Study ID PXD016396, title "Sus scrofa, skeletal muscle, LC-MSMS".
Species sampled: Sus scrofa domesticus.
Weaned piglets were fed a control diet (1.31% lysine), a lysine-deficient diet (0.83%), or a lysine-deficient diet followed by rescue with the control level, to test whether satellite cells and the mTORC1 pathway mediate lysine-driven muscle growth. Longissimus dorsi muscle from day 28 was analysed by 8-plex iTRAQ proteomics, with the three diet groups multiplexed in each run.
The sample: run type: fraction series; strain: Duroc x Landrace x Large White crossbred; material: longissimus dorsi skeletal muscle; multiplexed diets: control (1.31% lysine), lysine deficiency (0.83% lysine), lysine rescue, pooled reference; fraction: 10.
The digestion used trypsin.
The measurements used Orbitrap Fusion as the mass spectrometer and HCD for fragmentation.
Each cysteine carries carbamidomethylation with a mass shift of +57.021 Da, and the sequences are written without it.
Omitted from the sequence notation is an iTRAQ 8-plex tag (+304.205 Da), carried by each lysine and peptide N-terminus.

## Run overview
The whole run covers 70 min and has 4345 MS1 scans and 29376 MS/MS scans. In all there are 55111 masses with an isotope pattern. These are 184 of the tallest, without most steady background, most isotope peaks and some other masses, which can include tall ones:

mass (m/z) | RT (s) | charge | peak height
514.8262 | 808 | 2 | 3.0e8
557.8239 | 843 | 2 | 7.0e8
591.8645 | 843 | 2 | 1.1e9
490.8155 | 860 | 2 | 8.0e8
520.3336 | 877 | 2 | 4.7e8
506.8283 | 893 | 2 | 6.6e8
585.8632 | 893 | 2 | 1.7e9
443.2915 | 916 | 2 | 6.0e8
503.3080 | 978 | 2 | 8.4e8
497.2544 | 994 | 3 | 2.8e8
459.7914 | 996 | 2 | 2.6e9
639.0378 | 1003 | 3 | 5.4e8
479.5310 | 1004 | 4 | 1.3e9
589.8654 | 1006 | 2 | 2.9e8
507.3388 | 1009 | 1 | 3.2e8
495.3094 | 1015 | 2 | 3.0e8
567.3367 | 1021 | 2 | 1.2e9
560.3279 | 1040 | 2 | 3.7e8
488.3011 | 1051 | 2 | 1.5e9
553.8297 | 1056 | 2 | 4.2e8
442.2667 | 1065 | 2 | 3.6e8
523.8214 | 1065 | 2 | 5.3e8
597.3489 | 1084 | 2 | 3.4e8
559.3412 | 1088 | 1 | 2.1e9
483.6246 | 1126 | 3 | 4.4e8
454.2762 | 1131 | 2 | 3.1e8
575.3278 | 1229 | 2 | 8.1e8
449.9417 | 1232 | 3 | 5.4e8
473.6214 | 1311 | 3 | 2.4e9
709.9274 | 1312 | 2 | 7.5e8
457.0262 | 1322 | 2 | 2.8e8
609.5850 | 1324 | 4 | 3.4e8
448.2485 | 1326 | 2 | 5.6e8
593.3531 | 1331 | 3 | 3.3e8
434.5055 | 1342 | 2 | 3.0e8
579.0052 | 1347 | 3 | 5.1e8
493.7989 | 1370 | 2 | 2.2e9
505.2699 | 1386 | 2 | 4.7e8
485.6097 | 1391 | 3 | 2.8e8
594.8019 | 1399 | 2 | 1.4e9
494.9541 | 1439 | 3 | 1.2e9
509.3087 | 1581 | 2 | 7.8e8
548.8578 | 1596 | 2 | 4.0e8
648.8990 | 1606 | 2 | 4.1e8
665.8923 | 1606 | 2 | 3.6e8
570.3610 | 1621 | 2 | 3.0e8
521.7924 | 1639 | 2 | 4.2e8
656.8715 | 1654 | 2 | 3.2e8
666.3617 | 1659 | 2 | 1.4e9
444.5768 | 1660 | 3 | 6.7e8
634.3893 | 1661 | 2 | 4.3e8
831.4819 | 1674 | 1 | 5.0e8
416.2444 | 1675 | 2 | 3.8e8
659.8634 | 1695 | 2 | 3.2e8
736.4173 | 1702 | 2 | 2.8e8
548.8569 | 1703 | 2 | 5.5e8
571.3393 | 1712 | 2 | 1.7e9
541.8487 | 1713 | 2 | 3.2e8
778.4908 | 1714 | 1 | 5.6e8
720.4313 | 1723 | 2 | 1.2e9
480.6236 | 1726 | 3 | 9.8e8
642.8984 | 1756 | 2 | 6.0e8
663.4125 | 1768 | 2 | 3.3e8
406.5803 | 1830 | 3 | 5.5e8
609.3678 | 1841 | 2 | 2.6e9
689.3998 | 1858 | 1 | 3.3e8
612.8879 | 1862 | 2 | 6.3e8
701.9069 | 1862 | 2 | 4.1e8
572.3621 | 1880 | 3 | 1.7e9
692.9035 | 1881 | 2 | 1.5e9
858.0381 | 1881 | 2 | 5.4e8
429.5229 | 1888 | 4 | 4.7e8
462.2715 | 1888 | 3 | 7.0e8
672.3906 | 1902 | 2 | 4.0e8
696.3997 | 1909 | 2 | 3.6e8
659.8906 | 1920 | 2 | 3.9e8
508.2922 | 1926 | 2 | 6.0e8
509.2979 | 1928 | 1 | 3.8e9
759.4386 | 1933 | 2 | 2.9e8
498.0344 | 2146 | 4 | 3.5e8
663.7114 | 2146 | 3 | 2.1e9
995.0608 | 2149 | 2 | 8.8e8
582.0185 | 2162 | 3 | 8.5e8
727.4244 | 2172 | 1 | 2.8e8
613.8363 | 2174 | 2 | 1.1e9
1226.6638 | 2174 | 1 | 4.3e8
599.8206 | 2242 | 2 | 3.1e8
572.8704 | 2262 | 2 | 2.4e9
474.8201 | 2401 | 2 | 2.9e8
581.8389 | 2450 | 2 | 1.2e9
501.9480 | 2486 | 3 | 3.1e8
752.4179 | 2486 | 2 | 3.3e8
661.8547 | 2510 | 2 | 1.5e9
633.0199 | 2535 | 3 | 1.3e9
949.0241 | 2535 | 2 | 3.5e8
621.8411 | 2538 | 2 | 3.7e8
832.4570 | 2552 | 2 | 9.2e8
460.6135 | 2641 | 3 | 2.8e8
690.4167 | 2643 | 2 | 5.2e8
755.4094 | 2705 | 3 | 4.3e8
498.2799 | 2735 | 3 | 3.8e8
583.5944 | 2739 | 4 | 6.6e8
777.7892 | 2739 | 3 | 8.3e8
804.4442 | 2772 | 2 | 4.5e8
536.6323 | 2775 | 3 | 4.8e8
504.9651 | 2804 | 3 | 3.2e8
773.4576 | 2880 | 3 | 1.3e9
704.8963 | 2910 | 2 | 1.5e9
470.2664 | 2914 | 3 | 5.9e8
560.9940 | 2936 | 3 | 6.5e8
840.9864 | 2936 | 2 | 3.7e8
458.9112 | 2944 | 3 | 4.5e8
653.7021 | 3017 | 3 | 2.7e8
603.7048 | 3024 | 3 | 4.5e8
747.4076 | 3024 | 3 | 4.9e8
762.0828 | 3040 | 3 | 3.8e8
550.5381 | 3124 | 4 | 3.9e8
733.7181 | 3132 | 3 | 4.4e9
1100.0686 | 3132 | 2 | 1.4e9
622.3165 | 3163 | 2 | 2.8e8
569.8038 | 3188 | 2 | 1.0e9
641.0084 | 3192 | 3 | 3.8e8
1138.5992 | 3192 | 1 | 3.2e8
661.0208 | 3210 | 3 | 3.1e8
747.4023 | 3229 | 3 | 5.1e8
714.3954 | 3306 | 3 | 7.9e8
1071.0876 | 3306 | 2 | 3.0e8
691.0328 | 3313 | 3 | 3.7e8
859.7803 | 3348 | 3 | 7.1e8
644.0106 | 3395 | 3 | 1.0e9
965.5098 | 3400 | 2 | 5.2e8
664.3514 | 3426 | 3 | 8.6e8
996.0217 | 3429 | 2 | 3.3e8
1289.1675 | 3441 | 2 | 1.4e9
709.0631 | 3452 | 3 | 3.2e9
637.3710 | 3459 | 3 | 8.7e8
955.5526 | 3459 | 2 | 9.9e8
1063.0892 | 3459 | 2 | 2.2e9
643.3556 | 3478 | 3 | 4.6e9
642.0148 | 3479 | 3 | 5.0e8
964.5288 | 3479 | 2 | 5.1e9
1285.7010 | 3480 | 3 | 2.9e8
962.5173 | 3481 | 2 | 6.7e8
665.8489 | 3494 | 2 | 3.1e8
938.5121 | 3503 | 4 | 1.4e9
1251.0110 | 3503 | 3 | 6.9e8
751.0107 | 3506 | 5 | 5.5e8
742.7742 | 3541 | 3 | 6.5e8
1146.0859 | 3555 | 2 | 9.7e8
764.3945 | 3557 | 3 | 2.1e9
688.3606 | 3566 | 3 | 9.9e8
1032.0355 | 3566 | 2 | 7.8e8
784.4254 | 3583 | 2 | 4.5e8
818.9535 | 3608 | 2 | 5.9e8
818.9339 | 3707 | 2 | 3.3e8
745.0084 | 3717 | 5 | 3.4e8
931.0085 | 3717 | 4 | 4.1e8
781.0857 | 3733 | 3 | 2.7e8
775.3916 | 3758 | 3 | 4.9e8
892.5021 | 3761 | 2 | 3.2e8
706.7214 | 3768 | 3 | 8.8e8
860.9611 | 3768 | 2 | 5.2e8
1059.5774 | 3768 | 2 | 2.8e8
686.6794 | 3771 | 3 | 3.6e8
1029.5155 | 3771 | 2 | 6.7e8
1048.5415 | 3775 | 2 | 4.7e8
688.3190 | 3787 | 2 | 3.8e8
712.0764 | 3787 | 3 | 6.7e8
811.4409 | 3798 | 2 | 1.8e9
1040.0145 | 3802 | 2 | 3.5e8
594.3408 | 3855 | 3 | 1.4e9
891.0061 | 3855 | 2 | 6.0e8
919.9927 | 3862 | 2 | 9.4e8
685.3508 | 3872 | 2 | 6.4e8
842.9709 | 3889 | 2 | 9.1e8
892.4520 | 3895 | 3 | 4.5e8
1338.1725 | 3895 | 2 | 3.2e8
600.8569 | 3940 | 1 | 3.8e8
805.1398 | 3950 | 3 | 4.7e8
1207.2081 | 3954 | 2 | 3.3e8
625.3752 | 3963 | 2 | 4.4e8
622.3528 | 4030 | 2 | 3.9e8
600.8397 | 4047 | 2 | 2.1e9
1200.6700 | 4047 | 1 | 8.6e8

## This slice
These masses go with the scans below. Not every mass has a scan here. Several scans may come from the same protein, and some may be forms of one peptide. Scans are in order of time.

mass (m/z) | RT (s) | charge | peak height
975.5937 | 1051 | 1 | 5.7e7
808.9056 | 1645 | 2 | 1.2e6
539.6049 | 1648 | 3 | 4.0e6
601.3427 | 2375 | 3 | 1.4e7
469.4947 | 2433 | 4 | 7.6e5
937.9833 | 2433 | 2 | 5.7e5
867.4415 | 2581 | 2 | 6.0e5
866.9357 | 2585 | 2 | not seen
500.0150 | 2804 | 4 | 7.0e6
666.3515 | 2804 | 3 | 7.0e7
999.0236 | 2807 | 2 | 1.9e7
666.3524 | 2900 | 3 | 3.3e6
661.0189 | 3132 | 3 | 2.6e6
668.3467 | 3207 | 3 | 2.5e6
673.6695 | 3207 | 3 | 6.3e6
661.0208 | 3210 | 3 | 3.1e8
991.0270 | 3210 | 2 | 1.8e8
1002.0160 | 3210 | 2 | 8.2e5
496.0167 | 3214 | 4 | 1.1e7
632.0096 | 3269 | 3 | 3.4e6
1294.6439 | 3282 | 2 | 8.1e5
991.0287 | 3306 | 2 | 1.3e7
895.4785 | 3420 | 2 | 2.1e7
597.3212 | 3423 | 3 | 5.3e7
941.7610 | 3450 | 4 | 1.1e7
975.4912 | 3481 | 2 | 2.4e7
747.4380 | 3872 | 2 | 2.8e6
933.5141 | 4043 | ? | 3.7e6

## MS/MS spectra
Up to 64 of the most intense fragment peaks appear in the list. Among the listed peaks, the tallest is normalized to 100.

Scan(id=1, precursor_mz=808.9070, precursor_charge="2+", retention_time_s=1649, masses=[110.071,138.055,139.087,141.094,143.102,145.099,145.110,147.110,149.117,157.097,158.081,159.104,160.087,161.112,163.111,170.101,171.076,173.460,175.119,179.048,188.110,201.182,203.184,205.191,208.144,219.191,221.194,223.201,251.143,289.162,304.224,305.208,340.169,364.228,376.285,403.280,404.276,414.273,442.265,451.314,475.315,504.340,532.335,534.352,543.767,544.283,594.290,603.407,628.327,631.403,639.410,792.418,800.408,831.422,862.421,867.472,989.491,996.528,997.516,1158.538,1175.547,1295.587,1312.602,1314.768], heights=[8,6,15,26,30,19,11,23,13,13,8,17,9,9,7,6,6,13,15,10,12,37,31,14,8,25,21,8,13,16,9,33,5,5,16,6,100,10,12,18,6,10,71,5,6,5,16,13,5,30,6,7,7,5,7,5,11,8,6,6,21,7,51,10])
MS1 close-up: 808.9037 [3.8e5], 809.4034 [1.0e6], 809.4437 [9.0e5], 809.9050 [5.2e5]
Assignment: HGESAWNLENR (prob. 0.90)
Source protein: a variant or close relative of Phosphoglycerate mutase (PGAM2, B5KJG2)
Peaks accounted for: 110.071 (imm H), 175.119 (y1), 289.162 (y2), 414.273 (a1), 442.265 (b1), 543.767 (b7 2+), 628.327 (b3), 800.408 (parent-NH3 2+), 831.422 (y6), 989.491 (y8), 1158.538 (y10-NH3), 1175.547 (y10)

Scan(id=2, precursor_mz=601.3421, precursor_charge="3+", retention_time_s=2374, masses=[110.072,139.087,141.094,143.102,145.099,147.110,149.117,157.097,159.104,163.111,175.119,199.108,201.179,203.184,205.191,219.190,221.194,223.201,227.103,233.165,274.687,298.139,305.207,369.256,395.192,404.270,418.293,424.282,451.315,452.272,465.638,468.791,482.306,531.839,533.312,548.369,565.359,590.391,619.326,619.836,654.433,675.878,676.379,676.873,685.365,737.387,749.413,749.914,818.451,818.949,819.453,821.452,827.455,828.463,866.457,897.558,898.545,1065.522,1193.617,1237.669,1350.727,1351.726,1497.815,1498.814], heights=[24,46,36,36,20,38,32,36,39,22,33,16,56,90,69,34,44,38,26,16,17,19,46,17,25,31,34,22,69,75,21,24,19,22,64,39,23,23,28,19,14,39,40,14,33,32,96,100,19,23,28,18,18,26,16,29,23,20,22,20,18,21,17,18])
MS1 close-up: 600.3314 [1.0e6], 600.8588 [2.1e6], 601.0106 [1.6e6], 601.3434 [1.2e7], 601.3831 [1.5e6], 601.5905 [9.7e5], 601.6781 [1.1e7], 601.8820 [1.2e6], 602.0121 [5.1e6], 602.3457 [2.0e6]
Assignment: FLGDEETVRK (prob. 0.99)
Source protein: Phosphoglycerate mutase (PGAM2, B5KJG2)
Peaks accounted for: 404.270 (y4 2+), 424.282 (a1), 451.315 (y1), 452.272 (b1), 468.791 (y5 2+), 533.312 (y6 2+), 565.359 (b2), 590.391 (y2-NH3), 619.326 (y8 2+), 675.878 (y9 2+), 676.379 (y9 2+ 13C), 866.457 (b5), 1237.669 (y8), 1350.727 (y9), 1351.726 (b9)

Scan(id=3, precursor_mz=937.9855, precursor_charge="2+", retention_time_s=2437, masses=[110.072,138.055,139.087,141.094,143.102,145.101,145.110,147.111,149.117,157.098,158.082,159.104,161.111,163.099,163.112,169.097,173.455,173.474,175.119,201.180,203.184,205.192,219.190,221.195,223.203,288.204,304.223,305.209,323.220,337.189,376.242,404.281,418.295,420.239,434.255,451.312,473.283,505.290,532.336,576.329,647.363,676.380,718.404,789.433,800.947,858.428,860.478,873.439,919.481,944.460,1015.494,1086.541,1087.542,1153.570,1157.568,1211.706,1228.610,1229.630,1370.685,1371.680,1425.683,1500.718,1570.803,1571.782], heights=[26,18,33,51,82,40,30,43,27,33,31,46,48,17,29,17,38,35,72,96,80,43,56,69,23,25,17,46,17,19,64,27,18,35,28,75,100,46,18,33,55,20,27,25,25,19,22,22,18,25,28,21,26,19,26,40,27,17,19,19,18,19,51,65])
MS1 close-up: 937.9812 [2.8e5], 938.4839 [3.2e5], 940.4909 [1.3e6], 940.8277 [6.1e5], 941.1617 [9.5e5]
Assignment: AEAAAAAAAGGGGGDGLQR (prob. 0.98)
Source protein: adenylate cyclase (A0A480MY32)
Peaks accounted for: 175.119 (y1), 473.283 (y4), 505.290 (b2), 576.329 (b3), 647.363 (b4), 718.404 (b5), 789.433 (b6), 860.478 (b7), 944.460 (y11), 1015.494 (y12), 1086.541 (y13), 1087.542 (y13 13C), 1157.568 (y14), 1228.610 (y15), 1370.685 (y17), 1371.680 (y17 13C)

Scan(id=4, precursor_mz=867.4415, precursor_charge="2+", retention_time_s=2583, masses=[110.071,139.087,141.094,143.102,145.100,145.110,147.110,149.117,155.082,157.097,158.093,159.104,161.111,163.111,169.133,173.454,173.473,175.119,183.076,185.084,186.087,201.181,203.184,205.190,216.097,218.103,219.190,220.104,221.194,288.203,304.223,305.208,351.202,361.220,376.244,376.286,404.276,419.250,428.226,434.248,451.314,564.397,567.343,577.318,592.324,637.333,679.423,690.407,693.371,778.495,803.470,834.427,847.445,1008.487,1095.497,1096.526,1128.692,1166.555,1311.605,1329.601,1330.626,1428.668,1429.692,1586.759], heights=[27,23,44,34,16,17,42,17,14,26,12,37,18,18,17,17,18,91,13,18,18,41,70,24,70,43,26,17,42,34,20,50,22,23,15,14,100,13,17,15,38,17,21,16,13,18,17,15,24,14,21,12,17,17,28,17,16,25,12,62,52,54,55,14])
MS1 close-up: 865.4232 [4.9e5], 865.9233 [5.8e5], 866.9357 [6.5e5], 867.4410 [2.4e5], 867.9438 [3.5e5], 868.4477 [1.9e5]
Assignment: VYASNQEFESVR as its M+1 isotope (prob. 0.99)
Source protein: Ubiquitin carboxyl-terminal hydrolase 47 (A0A8D1Y4M3)
Peaks accounted for: 158.093 (y1-NH3), 175.119 (y1), 361.220 (y3), 376.286 (a1), 404.276 (b1), 567.343 (b2), 637.333 (y5), 1008.487 (y8), 1095.497 (y9), 1166.555 (y10), 1311.605 (y11-H2O), 1329.601 (y11)

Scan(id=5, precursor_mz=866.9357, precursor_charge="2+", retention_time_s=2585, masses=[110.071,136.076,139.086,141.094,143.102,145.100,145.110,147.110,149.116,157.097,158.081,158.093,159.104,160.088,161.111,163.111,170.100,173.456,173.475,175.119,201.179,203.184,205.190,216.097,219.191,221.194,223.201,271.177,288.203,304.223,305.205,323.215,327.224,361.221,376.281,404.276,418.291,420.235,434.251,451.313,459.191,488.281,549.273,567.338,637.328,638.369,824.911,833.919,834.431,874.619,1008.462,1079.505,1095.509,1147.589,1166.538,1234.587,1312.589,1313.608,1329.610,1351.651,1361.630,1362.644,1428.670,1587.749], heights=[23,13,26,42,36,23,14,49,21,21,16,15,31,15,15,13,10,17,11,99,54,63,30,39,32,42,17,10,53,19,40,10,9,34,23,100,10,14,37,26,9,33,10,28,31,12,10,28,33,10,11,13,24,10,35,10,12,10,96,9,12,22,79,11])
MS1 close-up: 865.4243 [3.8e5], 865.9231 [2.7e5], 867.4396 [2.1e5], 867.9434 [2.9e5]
Assignment: VYASNQEFESVR (prob. 0.99)
Source protein: Ubiquitin carboxyl-terminal hydrolase 47 (A0A8D1Y4M3)
Peaks accounted for: 136.076 (imm Y), 158.093 (y1-NH3), 175.119 (y1), 361.221 (y3), 376.281 (a1), 404.276 (b1), 567.338 (b2), 637.328 (y5), 638.369 (b3), 1008.462 (y8), 1095.509 (y9), 1166.538 (y10), 1312.589 (y11-NH3), 1329.610 (y11)

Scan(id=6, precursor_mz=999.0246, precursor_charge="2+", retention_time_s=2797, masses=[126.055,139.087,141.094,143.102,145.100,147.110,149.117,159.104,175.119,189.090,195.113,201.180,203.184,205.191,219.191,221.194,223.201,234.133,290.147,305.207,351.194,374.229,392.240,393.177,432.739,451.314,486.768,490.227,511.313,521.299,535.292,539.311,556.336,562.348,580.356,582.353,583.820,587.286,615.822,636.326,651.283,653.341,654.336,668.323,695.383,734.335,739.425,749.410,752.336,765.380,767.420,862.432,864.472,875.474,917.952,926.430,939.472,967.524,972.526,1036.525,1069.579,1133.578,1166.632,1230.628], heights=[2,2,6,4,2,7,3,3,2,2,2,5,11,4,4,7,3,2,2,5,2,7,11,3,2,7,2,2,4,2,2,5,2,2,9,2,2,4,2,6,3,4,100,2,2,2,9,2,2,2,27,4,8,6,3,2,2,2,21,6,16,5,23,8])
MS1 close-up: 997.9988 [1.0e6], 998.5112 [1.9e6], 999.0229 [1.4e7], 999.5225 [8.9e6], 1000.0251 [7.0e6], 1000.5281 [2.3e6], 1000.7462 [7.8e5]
Assignment: SFDIPPPPM[Oxidation]DEK (prob. 0.99)
Source protein: Phosphoglycerate mutase (PGAM2, B5KJG2)
Peaks accounted for: 195.113 (int(PP)), 392.240 (b1), 451.314 (y1), 511.313 (a2), 521.299 (b2-H2O), 539.311 (b2), 562.348 (y2-H2O), 580.356 (y2), 583.820 (y8-CH4SO 2+), 615.822 (y8 2+), 636.326 (b3-H2O), 654.336 (b3), 695.383 (y3), 739.425 (a4), 749.410 (b4-H2O), 767.420 (b4), 864.472 (b5), 875.474 (y5-CH4SO), 939.472 (y5), 972.526 (y6-CH4SO), 1036.525 (y6), 1069.579 (y7-CH4SO), 1133.578 (y7), 1166.632 (y8-CH4SO), 1230.628 (y8)

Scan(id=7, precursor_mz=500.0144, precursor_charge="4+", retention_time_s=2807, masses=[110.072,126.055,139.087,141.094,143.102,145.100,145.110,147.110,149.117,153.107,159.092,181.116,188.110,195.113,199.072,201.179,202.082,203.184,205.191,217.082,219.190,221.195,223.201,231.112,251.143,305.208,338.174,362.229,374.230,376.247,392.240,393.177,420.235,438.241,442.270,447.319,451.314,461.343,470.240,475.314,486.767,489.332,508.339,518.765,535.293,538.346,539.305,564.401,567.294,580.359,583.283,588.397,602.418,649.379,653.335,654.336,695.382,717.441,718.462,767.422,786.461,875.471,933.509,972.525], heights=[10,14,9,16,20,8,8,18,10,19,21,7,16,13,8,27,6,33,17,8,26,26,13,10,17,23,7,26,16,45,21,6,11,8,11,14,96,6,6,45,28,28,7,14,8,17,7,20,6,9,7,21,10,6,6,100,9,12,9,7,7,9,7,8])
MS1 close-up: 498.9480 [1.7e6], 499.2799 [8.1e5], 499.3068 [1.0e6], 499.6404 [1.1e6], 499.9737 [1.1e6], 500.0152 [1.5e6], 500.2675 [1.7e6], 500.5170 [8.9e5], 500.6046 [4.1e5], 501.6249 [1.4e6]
The same neutral mass as scan 6, at another charge and at about the same time. Shared peaks include scan 6's b1, b2, b3, b4, y1, y2 and y3.
Assignment: SFDIPPPPM[Oxidation]DEK (prob. 0.99)
Source protein: Phosphoglycerate mutase (PGAM2, B5KJG2)
Peaks accounted for: 392.240 (b1), 438.241 (y5-CH4SO 2+), 451.314 (y1), 470.240 (y5 2+), 486.767 (y6-CH4SO 2+), 518.765 (y6 2+), 535.293 (y7-CH4SO 2+), 539.305 (b2), 567.294 (y7 2+), 580.359 (y2), 654.336 (b3), 695.382 (y3), 767.422 (b4), 875.471 (y5-CH4SO), 972.525 (y6-CH4SO)

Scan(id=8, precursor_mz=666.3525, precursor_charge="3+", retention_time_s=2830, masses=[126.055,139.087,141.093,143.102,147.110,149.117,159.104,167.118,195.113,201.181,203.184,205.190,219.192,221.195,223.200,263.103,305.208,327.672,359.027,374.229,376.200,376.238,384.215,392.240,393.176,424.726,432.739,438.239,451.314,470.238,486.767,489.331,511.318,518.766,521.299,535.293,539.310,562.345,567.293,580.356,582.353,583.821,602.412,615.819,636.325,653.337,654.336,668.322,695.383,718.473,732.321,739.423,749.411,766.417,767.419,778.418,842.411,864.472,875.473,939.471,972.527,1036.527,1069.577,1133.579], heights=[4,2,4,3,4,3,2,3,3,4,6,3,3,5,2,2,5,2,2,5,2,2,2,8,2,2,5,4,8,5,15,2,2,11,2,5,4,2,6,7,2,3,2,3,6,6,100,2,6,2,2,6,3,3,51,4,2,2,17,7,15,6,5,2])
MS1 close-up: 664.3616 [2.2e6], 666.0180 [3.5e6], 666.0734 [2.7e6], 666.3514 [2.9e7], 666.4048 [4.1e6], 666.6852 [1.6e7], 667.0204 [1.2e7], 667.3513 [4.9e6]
The same neutral mass as scan 6, in a different charge state. Recurring here: that scan's b5, y1, y2, y3, y5, y6, y7 and y8 2+.
Assignment: SFDIPPPPM[Oxidation]DEK (prob. 0.99)
Source protein: Phosphoglycerate mutase (PGAM2, B5KJG2)
Peaks accounted for: 167.118 (int(PP-CO)), 195.113 (int(PP)), 263.103 (int(FD)), 392.240 (b1), 438.239 (y5-CH4SO 2+), 451.314 (y1), 470.238 (y5 2+), 486.767 (y6-CH4SO 2+), 511.318 (a2), 518.766 (y6 2+), 521.299 (b2-H2O), 535.293 (y7-CH4SO 2+), 539.310 (b2), 562.345 (y2-H2O), 567.293 (y7 2+), 580.356 (y2), 583.821 (y8-CH4SO 2+), 615.819 (y8 2+), 636.325 (b3-H2O), 654.336 (b3), 695.383 (y3), 739.423 (a4), 749.411 (b4-H2O), 767.419 (b4), 778.418 (y4-CH4SO), 842.411 (y4), 864.472 (b5), 875.473 (y5-CH4SO), 939.471 (y5), 972.527 (y6-CH4SO), 1036.527 (y6), 1069.577 (y7-CH4SO), 1133.579 (y7)

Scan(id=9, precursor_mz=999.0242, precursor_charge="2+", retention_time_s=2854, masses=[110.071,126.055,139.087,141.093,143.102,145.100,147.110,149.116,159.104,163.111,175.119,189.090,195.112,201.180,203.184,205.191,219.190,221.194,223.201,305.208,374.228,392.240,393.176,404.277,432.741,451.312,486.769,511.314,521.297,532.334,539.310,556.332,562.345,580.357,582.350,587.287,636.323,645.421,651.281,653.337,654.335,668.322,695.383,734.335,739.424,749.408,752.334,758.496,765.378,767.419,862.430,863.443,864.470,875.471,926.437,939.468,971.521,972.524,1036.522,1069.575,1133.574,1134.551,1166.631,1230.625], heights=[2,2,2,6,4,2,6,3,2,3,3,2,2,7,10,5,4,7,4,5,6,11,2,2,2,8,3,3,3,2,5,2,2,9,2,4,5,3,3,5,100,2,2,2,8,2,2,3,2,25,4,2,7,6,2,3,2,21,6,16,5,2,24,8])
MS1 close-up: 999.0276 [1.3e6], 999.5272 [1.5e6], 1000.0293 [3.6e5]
The same precursor as scan 6. The peaks in common include that scan's b5, y1, y2, y3, y5, y6, y7 and y8.
Assignment: SFDIPPPPM[Oxidation]DEK (prob. 0.99)
Source protein: Phosphoglycerate mutase (PGAM2, B5KJG2)
Peaks accounted for: 195.112 (int(PP)), 392.240 (b1), 451.312 (y1), 511.314 (a2), 521.297 (b2-H2O), 539.310 (b2), 562.345 (y2-H2O), 580.357 (y2), 636.323 (b3-H2O), 651.281 (int(PPPPM[Oxidation]D)), 654.335 (b3), 695.383 (y3), 739.424 (a4), 749.408 (b4-H2O), 767.419 (b4), 864.470 (b5), 875.471 (y5-CH4SO), 939.468 (y5), 972.524 (y6-CH4SO), 1036.522 (y6), 1069.575 (y7-CH4SO), 1133.574 (y7), 1166.631 (y8-CH4SO), 1230.625 (y8)

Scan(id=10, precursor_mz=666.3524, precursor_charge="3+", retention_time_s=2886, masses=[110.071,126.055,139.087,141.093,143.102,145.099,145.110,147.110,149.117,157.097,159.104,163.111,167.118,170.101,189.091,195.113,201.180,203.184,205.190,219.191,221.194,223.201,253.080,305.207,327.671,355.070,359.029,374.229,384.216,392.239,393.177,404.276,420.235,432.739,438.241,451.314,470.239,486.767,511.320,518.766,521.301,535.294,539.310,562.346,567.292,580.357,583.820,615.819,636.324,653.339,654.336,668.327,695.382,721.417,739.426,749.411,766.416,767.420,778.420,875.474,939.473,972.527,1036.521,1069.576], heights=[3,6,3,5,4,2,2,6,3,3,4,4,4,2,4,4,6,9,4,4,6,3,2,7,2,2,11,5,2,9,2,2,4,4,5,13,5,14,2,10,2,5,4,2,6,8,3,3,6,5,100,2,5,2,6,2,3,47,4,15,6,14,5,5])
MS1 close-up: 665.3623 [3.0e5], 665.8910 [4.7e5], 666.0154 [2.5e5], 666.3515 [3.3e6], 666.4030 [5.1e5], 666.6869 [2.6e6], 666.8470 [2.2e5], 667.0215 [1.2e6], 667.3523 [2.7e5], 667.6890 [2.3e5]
Same precursor as scan 8. Shared peaks include scan 8's y2, y3, y5, y5 2+, y6, y6 2+, y7 2+ and y8 2+.
Assignment: SFDIPPPPM[Oxidation]DEK (prob. 0.99)
Source protein: Phosphoglycerate mutase (PGAM2, B5KJG2)
Peaks accounted for: 167.118 (int(PP-CO)), 195.113 (int(PP)), 392.239 (b1), 438.241 (y5-CH4SO 2+), 451.314 (y1), 470.239 (y5 2+), 486.767 (y6-CH4SO 2+), 511.320 (a2), 518.766 (y6 2+), 521.301 (b2-H2O), 535.294 (y7-CH4SO 2+), 539.310 (b2), 562.346 (y2-H2O), 567.292 (y7 2+), 580.357 (y2), 583.820 (y8-CH4SO 2+), 615.819 (y8 2+), 636.324 (b3-H2O), 654.336 (b3), 695.382 (y3), 739.426 (a4), 749.411 (b4-H2O), 767.420 (b4), 778.420 (y4-CH4SO), 875.474 (y5-CH4SO), 939.473 (y5), 972.527 (y6-CH4SO), 1036.521 (y6), 1069.576 (y7-CH4SO)

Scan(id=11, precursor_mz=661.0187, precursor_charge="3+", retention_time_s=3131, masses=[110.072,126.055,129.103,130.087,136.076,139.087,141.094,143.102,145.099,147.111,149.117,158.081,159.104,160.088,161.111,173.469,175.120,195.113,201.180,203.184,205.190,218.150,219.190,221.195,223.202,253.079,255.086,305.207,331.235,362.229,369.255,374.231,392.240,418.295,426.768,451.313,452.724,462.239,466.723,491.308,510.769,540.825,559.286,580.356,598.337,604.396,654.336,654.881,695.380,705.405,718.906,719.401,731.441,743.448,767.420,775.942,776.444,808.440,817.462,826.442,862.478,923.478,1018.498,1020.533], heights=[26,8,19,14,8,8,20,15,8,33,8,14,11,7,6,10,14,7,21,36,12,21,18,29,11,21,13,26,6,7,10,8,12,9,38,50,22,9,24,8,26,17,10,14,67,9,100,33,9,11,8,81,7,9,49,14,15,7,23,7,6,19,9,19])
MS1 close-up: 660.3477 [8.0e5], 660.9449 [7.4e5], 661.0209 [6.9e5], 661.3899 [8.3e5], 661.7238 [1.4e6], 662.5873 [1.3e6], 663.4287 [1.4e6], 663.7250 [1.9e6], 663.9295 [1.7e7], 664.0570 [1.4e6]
Against scan 7, the neutral mass is about 15.99 Da lighter. The peaks in common include that scan's b1, b3, b4, y1, y2 and y3. Shifted by that mass, divided by the ion's charge: that scan's y5 2+ to 462.239, y6 2+ to 510.769, y7 2+ to 559.286.
Assignment: SFDIPPPPMDEK (prob. 0.99)
Source protein: Phosphoglycerate mutase (PGAM2, B5KJG2)
Peaks accounted for: 392.240 (b1), 451.313 (y1), 462.239 (y5 2+), 510.769 (y6 2+), 559.286 (y7 2+), 580.356 (y2), 654.336 (b3), 695.380 (y3), 767.420 (b4), 826.442 (y4), 923.478 (y5), 1020.533 (y6)

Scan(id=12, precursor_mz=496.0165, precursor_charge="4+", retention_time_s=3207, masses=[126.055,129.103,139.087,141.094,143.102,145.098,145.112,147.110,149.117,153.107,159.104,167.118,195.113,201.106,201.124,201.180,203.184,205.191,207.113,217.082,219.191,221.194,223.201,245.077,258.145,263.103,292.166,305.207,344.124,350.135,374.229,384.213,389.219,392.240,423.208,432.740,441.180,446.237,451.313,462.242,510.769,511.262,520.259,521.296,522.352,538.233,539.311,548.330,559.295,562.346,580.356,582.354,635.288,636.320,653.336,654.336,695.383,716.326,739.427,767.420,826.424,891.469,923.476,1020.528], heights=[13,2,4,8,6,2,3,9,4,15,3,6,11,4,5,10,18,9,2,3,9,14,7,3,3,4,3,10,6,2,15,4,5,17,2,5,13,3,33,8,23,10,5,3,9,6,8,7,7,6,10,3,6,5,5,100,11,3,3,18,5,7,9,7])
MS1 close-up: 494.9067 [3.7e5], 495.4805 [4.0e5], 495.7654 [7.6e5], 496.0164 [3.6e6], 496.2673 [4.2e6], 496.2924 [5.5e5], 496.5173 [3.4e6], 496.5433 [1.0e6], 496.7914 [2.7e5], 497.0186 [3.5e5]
The same neutral mass as scan 11, in a different charge state. The peaks in common include scan 11's y2, y3, y4, y5, y5 2+, y6, y6 2+ and y7 2+.
Assignment: SFDIPPPPMDEK (prob. 0.99)
Source protein: Phosphoglycerate mutase (PGAM2, B5KJG2)
Peaks accounted for: 167.118 (int(PP-CO)), 195.113 (int(PP)), 217.082 (int(DE-CO)), 245.077 (int(DE)), 263.103 (int(FD)), 292.166 (int(PPP)), 344.124 (int(PMD)), 389.219 (int(PPPP)), 392.240 (b1), 441.180 (int(PPMD)), 451.313 (y1), 462.242 (y5 2+), 510.769 (y6 2+), 520.259 (int(PPPPM)), 521.296 (b2-H2O), 538.233 (int(PPPMD)), 539.311 (b2), 559.295 (y7 2+), 562.346 (y2-H2O), 580.356 (y2), 636.320 (b3-H2O), 654.336 (b3), 695.383 (y3), 739.427 (a4), 767.420 (b4), 826.424 (y4), 923.476 (y5), 1020.528 (y6)

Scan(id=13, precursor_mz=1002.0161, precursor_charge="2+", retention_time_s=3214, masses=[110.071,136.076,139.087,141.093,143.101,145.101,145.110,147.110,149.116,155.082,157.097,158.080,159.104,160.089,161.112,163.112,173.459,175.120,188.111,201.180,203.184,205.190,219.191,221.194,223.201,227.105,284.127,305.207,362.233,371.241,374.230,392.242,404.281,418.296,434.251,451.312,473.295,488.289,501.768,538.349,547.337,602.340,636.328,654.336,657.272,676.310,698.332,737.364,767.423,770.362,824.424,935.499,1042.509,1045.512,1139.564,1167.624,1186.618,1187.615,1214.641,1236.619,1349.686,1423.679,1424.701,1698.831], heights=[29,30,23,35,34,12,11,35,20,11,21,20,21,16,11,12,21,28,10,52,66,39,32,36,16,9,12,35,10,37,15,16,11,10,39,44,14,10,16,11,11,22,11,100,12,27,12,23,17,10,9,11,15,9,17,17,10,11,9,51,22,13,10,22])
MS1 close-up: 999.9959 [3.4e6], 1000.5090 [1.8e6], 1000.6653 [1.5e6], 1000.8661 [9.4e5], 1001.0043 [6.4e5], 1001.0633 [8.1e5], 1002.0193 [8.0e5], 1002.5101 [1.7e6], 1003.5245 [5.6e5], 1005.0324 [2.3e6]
Compared with scan 12, this peptide measures about 21.98 Da heavier. Shared peaks include scan 12's b1, b3, b4 and y1. Moved by the same mass: that scan's y6 to 1042.509.
Assignment: SFDIPPPPMDEK and a sodium ion in place of a proton (+21.982 Da), position not fixed by the fragments (prob. 0.90)
Source protein: Phosphoglycerate mutase (PGAM2, B5KJG2)
Peaks accounted for: 392.242 (b1), 451.312 (y1), 636.328 (b3-H2O), 654.336 (b3), 767.423 (b4), 1042.509 (y6), 1139.564 (y7), 1236.619 (y8), 1349.686 (y9), 1423.679 (b10)

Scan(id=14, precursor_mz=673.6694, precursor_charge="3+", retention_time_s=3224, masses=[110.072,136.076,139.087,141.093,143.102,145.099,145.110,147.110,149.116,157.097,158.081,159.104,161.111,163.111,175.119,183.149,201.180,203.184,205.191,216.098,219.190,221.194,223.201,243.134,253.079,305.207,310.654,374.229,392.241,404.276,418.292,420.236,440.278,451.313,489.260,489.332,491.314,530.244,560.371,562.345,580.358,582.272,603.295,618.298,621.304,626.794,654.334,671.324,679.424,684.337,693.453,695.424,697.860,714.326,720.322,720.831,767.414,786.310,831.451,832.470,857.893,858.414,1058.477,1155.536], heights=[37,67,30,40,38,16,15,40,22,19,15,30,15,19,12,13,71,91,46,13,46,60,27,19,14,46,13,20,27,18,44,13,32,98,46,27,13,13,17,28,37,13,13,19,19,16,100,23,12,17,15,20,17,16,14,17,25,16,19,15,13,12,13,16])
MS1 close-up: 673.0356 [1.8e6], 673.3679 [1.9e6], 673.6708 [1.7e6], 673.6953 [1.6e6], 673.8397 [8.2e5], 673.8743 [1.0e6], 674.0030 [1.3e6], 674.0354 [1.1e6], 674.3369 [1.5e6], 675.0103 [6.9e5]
Compared with scan 12, the neutral mass is about 37.95 Da heavier. The peaks in common include scan 12's b1, b3, b4, y1 and y2. Moved by the same mass: that scan's y6 to 1058.477.
Assignment: SFDIPPPPMDEK with a calcium ion in place of two protons (+37.947 Da) (unlocalised) (prob. 0.90)
Source protein: Phosphoglycerate mutase (PGAM2, B5KJG2)
Peaks accounted for: 392.241 (b1), 451.313 (y1), 562.345 (y2-H2O), 580.358 (y2), 626.794 (y8 2+), 654.334 (b3), 767.414 (b4), 1058.477 (y6), 1155.536 (y7)

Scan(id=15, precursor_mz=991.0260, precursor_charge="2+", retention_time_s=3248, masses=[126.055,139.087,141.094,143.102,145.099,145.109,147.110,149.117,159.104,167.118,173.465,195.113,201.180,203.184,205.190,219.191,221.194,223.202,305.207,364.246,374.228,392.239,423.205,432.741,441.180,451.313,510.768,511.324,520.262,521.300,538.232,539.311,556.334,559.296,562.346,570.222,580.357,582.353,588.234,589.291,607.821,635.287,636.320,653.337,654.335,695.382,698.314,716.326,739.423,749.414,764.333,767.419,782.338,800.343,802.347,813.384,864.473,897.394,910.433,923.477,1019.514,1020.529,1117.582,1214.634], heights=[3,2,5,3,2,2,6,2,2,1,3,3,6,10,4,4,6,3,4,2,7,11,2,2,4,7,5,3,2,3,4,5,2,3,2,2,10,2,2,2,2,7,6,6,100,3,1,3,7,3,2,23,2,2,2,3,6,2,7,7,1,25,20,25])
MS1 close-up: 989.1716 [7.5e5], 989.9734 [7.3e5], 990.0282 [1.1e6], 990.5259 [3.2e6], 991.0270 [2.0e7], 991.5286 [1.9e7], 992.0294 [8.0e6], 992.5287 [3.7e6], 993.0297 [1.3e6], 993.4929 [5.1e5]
The same neutral mass as scan 12, at another charge. The peaks in common include that scan's b4, y1, y2, y3, y5, y6, y6 2+ and y7 2+.
Assignment: SFDIPPPPMDEK (prob. 0.99)
Source protein: Phosphoglycerate mutase (PGAM2, B5KJG2)
Peaks accounted for: 167.118 (int(PP-CO)), 195.113 (int(PP)), 364.246 (a1), 392.239 (b1), 423.205 (int(PPPM)), 441.180 (int(PPMD)), 451.313 (y1), 510.768 (y6 2+), 521.300 (b2-H2O), 538.232 (int(PPPMD)), 539.311 (b2), 559.296 (y7 2+), 562.346 (y2-H2O), 570.222 (int(PPMDE)), 580.357 (y2), 607.821 (y8 2+), 635.287 (int(PPPPMD)), 636.320 (b3-H2O), 654.335 (b3), 695.382 (y3), 739.423 (a4), 749.414 (b4-H2O), 767.419 (b4), 864.473 (b5), 923.477 (y5), 1020.529 (y6), 1117.582 (y7), 1214.634 (y8)

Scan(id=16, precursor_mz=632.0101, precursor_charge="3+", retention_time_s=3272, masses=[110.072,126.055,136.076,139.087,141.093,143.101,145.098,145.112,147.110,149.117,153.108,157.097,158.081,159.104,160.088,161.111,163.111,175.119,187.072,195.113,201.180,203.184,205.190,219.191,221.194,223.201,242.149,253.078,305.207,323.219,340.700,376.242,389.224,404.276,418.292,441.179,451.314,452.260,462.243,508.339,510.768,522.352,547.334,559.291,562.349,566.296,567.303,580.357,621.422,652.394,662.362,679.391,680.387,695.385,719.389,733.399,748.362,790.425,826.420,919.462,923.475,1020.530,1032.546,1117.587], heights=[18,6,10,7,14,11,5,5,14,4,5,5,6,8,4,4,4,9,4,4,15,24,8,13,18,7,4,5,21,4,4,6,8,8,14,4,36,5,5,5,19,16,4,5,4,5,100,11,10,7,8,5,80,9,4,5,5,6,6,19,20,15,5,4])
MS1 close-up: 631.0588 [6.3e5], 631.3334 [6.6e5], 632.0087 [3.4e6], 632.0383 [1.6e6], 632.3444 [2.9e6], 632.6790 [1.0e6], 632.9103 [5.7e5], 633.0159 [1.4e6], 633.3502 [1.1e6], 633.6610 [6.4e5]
Against scan 11, the neutral mass is about 87.03 Da lighter. Shared peaks include that scan's y1, y2, y3, y5, y5 2+, y6, y6 2+ and y7 2+. Moved by the same mass: scan 11's b3 to 567.303 (b2 here), b4 to 680.387 (b3 here).
Assignment: FDIPPPPMDEK (prob. 0.99)
Source protein: Phosphoglycerate mutase (PGAM2, B5KJG2)
Peaks accounted for: 195.113 (int(PP)), 441.179 (int(PPMD)), 451.314 (y1), 462.243 (y5 2+), 510.768 (y6 2+), 559.291 (y7 2+), 562.349 (y2-H2O), 567.303 (b2), 580.357 (y2), 652.394 (a3), 680.387 (b3), 695.385 (y3), 826.420 (y4), 923.475 (y5), 1020.530 (y6), 1117.587 (y7)

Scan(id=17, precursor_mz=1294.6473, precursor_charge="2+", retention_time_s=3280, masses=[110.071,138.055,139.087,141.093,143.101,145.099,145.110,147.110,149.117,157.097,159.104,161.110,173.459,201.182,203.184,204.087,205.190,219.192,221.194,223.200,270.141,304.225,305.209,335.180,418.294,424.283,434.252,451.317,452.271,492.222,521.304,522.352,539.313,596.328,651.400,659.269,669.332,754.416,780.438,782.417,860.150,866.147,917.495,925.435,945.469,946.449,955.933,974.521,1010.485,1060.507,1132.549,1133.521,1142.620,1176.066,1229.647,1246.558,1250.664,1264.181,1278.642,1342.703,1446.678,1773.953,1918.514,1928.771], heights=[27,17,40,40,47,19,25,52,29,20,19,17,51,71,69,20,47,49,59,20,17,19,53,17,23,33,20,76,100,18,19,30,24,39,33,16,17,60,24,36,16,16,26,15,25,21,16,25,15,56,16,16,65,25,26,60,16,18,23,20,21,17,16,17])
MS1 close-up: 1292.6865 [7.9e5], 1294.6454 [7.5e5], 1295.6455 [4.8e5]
Assignment: FSGWYDADLSPAGHEEAK (prob. 0.99)
Source protein: a variant or close relative of Phosphoglycerate mutase (PGAM2, B5KJG2)
Peaks accounted for: 110.071 (imm H), 424.283 (a1), 451.317 (y1), 492.222 (int(PAGHE)), 521.304 (b2-H2O), 522.352 (y2), 539.313 (b2), 596.328 (b3), 651.400 (y3), 754.416 (a4), 780.438 (y4), 782.417 (b4), 917.495 (y5), 945.469 (b5), 974.521 (y6), 1060.507 (b6), 1142.620 (y8), 1229.647 (y9), 1246.558 (b8), 1342.703 (y10), 1446.678 (b10)

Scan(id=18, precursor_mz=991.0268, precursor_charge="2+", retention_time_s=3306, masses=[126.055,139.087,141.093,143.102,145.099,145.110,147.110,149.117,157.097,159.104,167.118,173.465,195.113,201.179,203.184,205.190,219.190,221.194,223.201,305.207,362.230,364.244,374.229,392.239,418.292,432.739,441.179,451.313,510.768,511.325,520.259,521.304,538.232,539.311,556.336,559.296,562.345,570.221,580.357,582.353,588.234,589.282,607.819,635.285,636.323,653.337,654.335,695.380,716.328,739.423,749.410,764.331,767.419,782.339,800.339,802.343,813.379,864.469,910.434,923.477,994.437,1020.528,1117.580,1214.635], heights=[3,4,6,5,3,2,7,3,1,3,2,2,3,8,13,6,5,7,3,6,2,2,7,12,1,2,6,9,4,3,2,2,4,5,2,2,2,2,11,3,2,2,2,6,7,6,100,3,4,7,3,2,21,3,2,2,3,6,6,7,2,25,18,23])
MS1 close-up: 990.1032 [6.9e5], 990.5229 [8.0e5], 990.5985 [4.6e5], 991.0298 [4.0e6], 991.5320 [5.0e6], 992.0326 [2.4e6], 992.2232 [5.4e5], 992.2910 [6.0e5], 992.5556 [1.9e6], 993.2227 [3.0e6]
Same precursor as scan 15. Shared peaks include scan 15's y3, y5, y6, y6 2+, y7, y7 2+, y8 and y8 2+.
Assignment: SFDIPPPPMDEK (prob. 0.99)
Source protein: Phosphoglycerate mutase (PGAM2, B5KJG2)
Peaks accounted for: 167.118 (int(PP-CO)), 195.113 (int(PP)), 364.244 (a1), 392.239 (b1), 441.179 (int(PPMD)), 451.313 (y1), 510.768 (y6 2+), 520.259 (int(PPPPM)), 521.304 (b2-H2O), 538.232 (int(PPPMD)), 539.311 (b2), 559.296 (y7 2+), 562.345 (y2-H2O), 570.221 (int(PPMDE)), 580.357 (y2), 607.819 (y8 2+), 635.285 (int(PPPPMD)), 636.323 (b3-H2O), 654.335 (b3), 695.380 (y3), 739.423 (a4), 749.410 (b4-H2O), 767.419 (b4), 864.469 (b5), 923.477 (y5), 1020.528 (y6), 1117.580 (y7), 1214.635 (y8)

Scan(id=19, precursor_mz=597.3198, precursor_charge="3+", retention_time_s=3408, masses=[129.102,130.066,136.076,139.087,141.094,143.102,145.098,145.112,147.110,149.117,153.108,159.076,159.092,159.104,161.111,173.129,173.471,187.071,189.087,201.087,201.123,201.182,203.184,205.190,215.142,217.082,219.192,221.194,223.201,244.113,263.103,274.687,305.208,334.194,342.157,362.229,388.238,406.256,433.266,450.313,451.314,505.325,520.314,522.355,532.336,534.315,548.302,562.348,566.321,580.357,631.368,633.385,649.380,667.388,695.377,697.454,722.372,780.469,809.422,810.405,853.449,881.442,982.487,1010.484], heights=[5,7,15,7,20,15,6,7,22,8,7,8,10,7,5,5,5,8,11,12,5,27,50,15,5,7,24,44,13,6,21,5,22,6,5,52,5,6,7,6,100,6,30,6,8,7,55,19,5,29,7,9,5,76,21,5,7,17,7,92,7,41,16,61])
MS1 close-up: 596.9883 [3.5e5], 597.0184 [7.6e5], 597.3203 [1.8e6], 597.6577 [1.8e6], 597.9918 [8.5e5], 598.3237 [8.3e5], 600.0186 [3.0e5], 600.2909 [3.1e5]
Assignment: GWFDAELSEK (prob. 0.99)
Source protein: Phosphoglycerate mutase (PGAM2, B5KJG2)
Peaks accounted for: 159.076 (int(DA-CO)), 159.092 (imm W), 173.129 (int(LS-CO)), 187.071 (int(DA)), 189.087 (int(SE-CO)), 201.087 (int(AE)), 201.123 (int(LS)), 217.082 (int(SE)), 263.103 (int(FD)), 334.194 (y3 2+), 362.229 (b1), 451.314 (y1), 520.314 (a2), 548.302 (b2), 562.348 (y2-H2O), 580.357 (y2), 649.380 (y3-H2O), 667.388 (y3), 695.377 (b3), 780.469 (y4), 810.405 (b4), 853.449 (a5), 881.442 (b5), 982.487 (a6), 1010.484 (b6)

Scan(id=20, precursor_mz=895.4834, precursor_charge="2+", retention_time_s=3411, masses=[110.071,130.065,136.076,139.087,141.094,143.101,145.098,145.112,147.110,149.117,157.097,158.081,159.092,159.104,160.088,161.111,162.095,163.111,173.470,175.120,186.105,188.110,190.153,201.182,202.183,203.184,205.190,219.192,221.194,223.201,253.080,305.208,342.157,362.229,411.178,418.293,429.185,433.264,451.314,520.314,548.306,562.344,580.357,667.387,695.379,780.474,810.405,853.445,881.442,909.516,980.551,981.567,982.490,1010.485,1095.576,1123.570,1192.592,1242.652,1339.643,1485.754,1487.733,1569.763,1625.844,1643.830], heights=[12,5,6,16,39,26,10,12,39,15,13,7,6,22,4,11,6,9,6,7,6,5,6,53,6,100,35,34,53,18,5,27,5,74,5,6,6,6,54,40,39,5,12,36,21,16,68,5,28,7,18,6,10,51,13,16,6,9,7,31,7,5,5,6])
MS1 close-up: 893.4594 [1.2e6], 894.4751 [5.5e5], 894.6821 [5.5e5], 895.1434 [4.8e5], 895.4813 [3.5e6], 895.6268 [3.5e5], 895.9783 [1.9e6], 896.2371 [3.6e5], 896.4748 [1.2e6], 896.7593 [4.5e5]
Same neutral mass as scan 19, at another charge and at about the same time. The peaks in common include that scan's b3, b4, b5, b6, y1, y2, y3 and y4.
Assignment: GWFDAELSEK (prob. 0.99)
Source protein: Phosphoglycerate mutase (PGAM2, B5KJG2)
Peaks accounted for: 159.092 (imm W), 362.229 (b1), 451.314 (y1), 520.314 (a2), 548.306 (b2), 562.344 (y2-H2O), 580.357 (y2), 667.387 (y3), 695.379 (b3), 780.474 (y4), 810.405 (b4), 853.445 (a5), 881.442 (b5), 909.516 (y5), 980.551 (y6), 982.490 (a6), 1010.485 (b6), 1095.576 (y7), 1123.570 (b7), 1192.592 (b8-H2O), 1242.652 (y8), 1339.643 (b9)

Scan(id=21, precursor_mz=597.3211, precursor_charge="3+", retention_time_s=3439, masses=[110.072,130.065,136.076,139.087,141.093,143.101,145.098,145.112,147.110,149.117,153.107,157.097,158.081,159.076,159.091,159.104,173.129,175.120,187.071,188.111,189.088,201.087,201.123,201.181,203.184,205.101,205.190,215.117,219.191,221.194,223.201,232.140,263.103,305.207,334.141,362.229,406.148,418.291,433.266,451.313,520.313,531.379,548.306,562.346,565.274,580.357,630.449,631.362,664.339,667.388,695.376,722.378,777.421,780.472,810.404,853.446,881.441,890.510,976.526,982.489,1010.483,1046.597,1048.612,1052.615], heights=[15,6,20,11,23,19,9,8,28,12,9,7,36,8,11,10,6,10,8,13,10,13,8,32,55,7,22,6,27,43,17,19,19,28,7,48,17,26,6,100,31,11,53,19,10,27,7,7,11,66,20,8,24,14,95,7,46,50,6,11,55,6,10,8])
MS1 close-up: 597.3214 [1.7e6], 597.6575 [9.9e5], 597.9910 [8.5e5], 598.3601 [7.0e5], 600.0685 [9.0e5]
The same precursor as scan 19. Recurring here: scan 19's b3, b4, b5, b6, y1, y2, y3 and y4.
Assignment: GWFDAELSEK (prob. 0.99)
Source protein: Phosphoglycerate mutase (PGAM2, B5KJG2)
Peaks accounted for: 159.076 (int(DA-CO)), 159.091 (imm W), 173.129 (int(LS-CO)), 187.071 (int(DA)), 201.087 (int(AE)), 201.123 (int(LS)), 263.103 (int(FD)), 362.229 (b1), 451.313 (y1), 520.313 (a2), 548.306 (b2), 562.346 (y2-H2O), 580.357 (y2), 667.388 (y3), 695.376 (b3), 780.472 (y4), 810.404 (b4), 853.446 (a5), 881.441 (b5), 982.489 (a6), 1010.483 (b6)

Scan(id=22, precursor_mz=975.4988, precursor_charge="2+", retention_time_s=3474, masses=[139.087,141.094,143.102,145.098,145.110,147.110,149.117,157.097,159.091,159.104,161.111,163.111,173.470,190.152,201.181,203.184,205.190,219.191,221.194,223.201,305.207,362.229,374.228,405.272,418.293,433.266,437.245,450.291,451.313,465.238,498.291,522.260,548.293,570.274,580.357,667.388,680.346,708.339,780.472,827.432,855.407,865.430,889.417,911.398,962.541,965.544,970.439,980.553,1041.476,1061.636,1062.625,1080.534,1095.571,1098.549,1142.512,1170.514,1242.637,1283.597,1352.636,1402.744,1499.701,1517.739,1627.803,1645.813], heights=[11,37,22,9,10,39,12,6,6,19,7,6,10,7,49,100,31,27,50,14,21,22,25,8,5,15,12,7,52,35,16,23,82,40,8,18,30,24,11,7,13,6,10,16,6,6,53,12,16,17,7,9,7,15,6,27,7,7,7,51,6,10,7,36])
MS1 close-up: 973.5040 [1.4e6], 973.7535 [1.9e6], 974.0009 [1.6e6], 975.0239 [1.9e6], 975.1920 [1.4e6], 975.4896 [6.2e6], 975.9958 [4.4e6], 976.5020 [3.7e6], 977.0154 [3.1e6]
Relative to scan 20, the neutral mass is about 160.03 Da heavier. Recurring here: that scan's y1, y2, y3, y4, y6, y7 and y8. Moved by the same mass: scan 20's b1 to 522.260 (b2 here), b2 to 708.339 (b3 here), b3 to 855.407 (b4 here), b4 to 970.439 (b5 here), b5 to 1041.476 (b6 here).
Assignment: CGWFDAELSEK (prob. 0.99)
Source protein: Phosphoglycerate mutase (PGAM2, B5KJG2)
Peaks accounted for: 159.091 (imm W), 437.245 (a1), 451.313 (y1), 465.238 (b1), 522.260 (b2), 548.293 (y7 2+), 580.357 (y2), 667.388 (y3), 680.346 (a3), 708.339 (b3), 780.472 (y4), 855.407 (b4), 962.541 (y6-H2O), 970.439 (b5), 980.553 (y6), 1041.476 (b6), 1095.571 (y7), 1142.512 (a7), 1170.514 (b7), 1242.637 (y8), 1283.597 (b8), 1352.636 (b9-H2O)

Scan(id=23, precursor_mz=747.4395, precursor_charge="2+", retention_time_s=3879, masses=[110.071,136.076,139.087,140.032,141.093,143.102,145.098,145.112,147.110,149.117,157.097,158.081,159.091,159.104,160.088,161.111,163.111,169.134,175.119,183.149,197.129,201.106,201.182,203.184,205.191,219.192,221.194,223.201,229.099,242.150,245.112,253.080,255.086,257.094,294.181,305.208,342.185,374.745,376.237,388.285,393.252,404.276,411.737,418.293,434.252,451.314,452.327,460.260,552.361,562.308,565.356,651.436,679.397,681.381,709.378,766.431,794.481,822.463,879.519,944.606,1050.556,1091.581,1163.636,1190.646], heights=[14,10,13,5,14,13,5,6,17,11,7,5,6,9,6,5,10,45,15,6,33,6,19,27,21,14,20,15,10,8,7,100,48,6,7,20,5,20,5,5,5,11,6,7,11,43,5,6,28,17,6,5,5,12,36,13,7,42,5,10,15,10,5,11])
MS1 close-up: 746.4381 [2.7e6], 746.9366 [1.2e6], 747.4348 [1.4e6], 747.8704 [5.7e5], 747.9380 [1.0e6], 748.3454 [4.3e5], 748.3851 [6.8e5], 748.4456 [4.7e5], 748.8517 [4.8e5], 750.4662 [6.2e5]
Assignment: unassigned

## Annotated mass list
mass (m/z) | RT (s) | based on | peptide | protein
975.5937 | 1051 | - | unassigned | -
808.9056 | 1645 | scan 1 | HGESAWNLENR | a variant or close relative of PGAM2
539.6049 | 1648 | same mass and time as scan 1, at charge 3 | HGESAWNLENR | a variant or close relative of PGAM2
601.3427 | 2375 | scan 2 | FLGDEETVRK | PGAM2
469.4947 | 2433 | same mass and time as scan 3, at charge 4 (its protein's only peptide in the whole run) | AEAAAAAAAGGGGGDGLQR | adenylate cyclase (A0A480MY32) (rests on one peptide)
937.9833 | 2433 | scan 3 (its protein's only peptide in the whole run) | AEAAAAAAAGGGGGDGLQR | adenylate cyclase (A0A480MY32) (rests on one peptide)
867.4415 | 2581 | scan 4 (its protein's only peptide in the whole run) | VYASNQEFESVR as its M+1 isotope | Ubiquitin carboxyl-terminal hydrolase 47 (A0A8D1Y4M3) (rests on one peptide)
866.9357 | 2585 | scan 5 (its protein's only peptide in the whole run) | VYASNQEFESVR | Ubiquitin carboxyl-terminal hydrolase 47 (A0A8D1Y4M3) (rests on one peptide)
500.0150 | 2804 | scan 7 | SFDIPPPPM[Oxidation]DEK | PGAM2
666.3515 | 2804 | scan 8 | SFDIPPPPM[Oxidation]DEK | PGAM2
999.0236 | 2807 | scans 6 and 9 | SFDIPPPPM[Oxidation]DEK | PGAM2
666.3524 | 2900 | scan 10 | SFDIPPPPM[Oxidation]DEK | PGAM2
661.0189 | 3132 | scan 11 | SFDIPPPPMDEK | PGAM2
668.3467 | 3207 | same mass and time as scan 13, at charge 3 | SFDIPPPPMDEK plus a sodium ion in place of a proton (+21.982 Da), site not determined | PGAM2
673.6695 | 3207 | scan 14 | SFDIPPPPMDEK with a calcium ion in place of two protons (+37.947 Da) (unlocalised) | PGAM2
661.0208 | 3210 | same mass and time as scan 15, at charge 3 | SFDIPPPPMDEK | PGAM2
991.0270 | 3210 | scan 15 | SFDIPPPPMDEK | PGAM2
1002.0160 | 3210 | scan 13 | SFDIPPPPMDEK and a sodium ion in place of a proton (+21.982 Da), position not fixed by the fragments | PGAM2
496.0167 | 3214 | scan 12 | SFDIPPPPMDEK | PGAM2
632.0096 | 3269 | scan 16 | FDIPPPPMDEK | PGAM2
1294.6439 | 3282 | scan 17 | FSGWYDADLSPAGHEEAK | a variant or close relative of PGAM2
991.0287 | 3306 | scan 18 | SFDIPPPPMDEK | PGAM2
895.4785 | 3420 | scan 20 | GWFDAELSEK | PGAM2
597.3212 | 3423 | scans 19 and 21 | GWFDAELSEK | PGAM2
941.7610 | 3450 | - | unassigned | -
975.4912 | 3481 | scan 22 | CGWFDAELSEK | PGAM2
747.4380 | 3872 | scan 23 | unassigned | -
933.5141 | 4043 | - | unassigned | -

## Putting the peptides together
- Scans 1, 2, 6, 7, 8, 9, 10, 11, 12, 13, 14, 15, 16, 17, 18, 19, 20, 21 and 22: 7 peptides of Phosphoglycerate mutase (PGAM2, B5KJG2) or of its close relatives.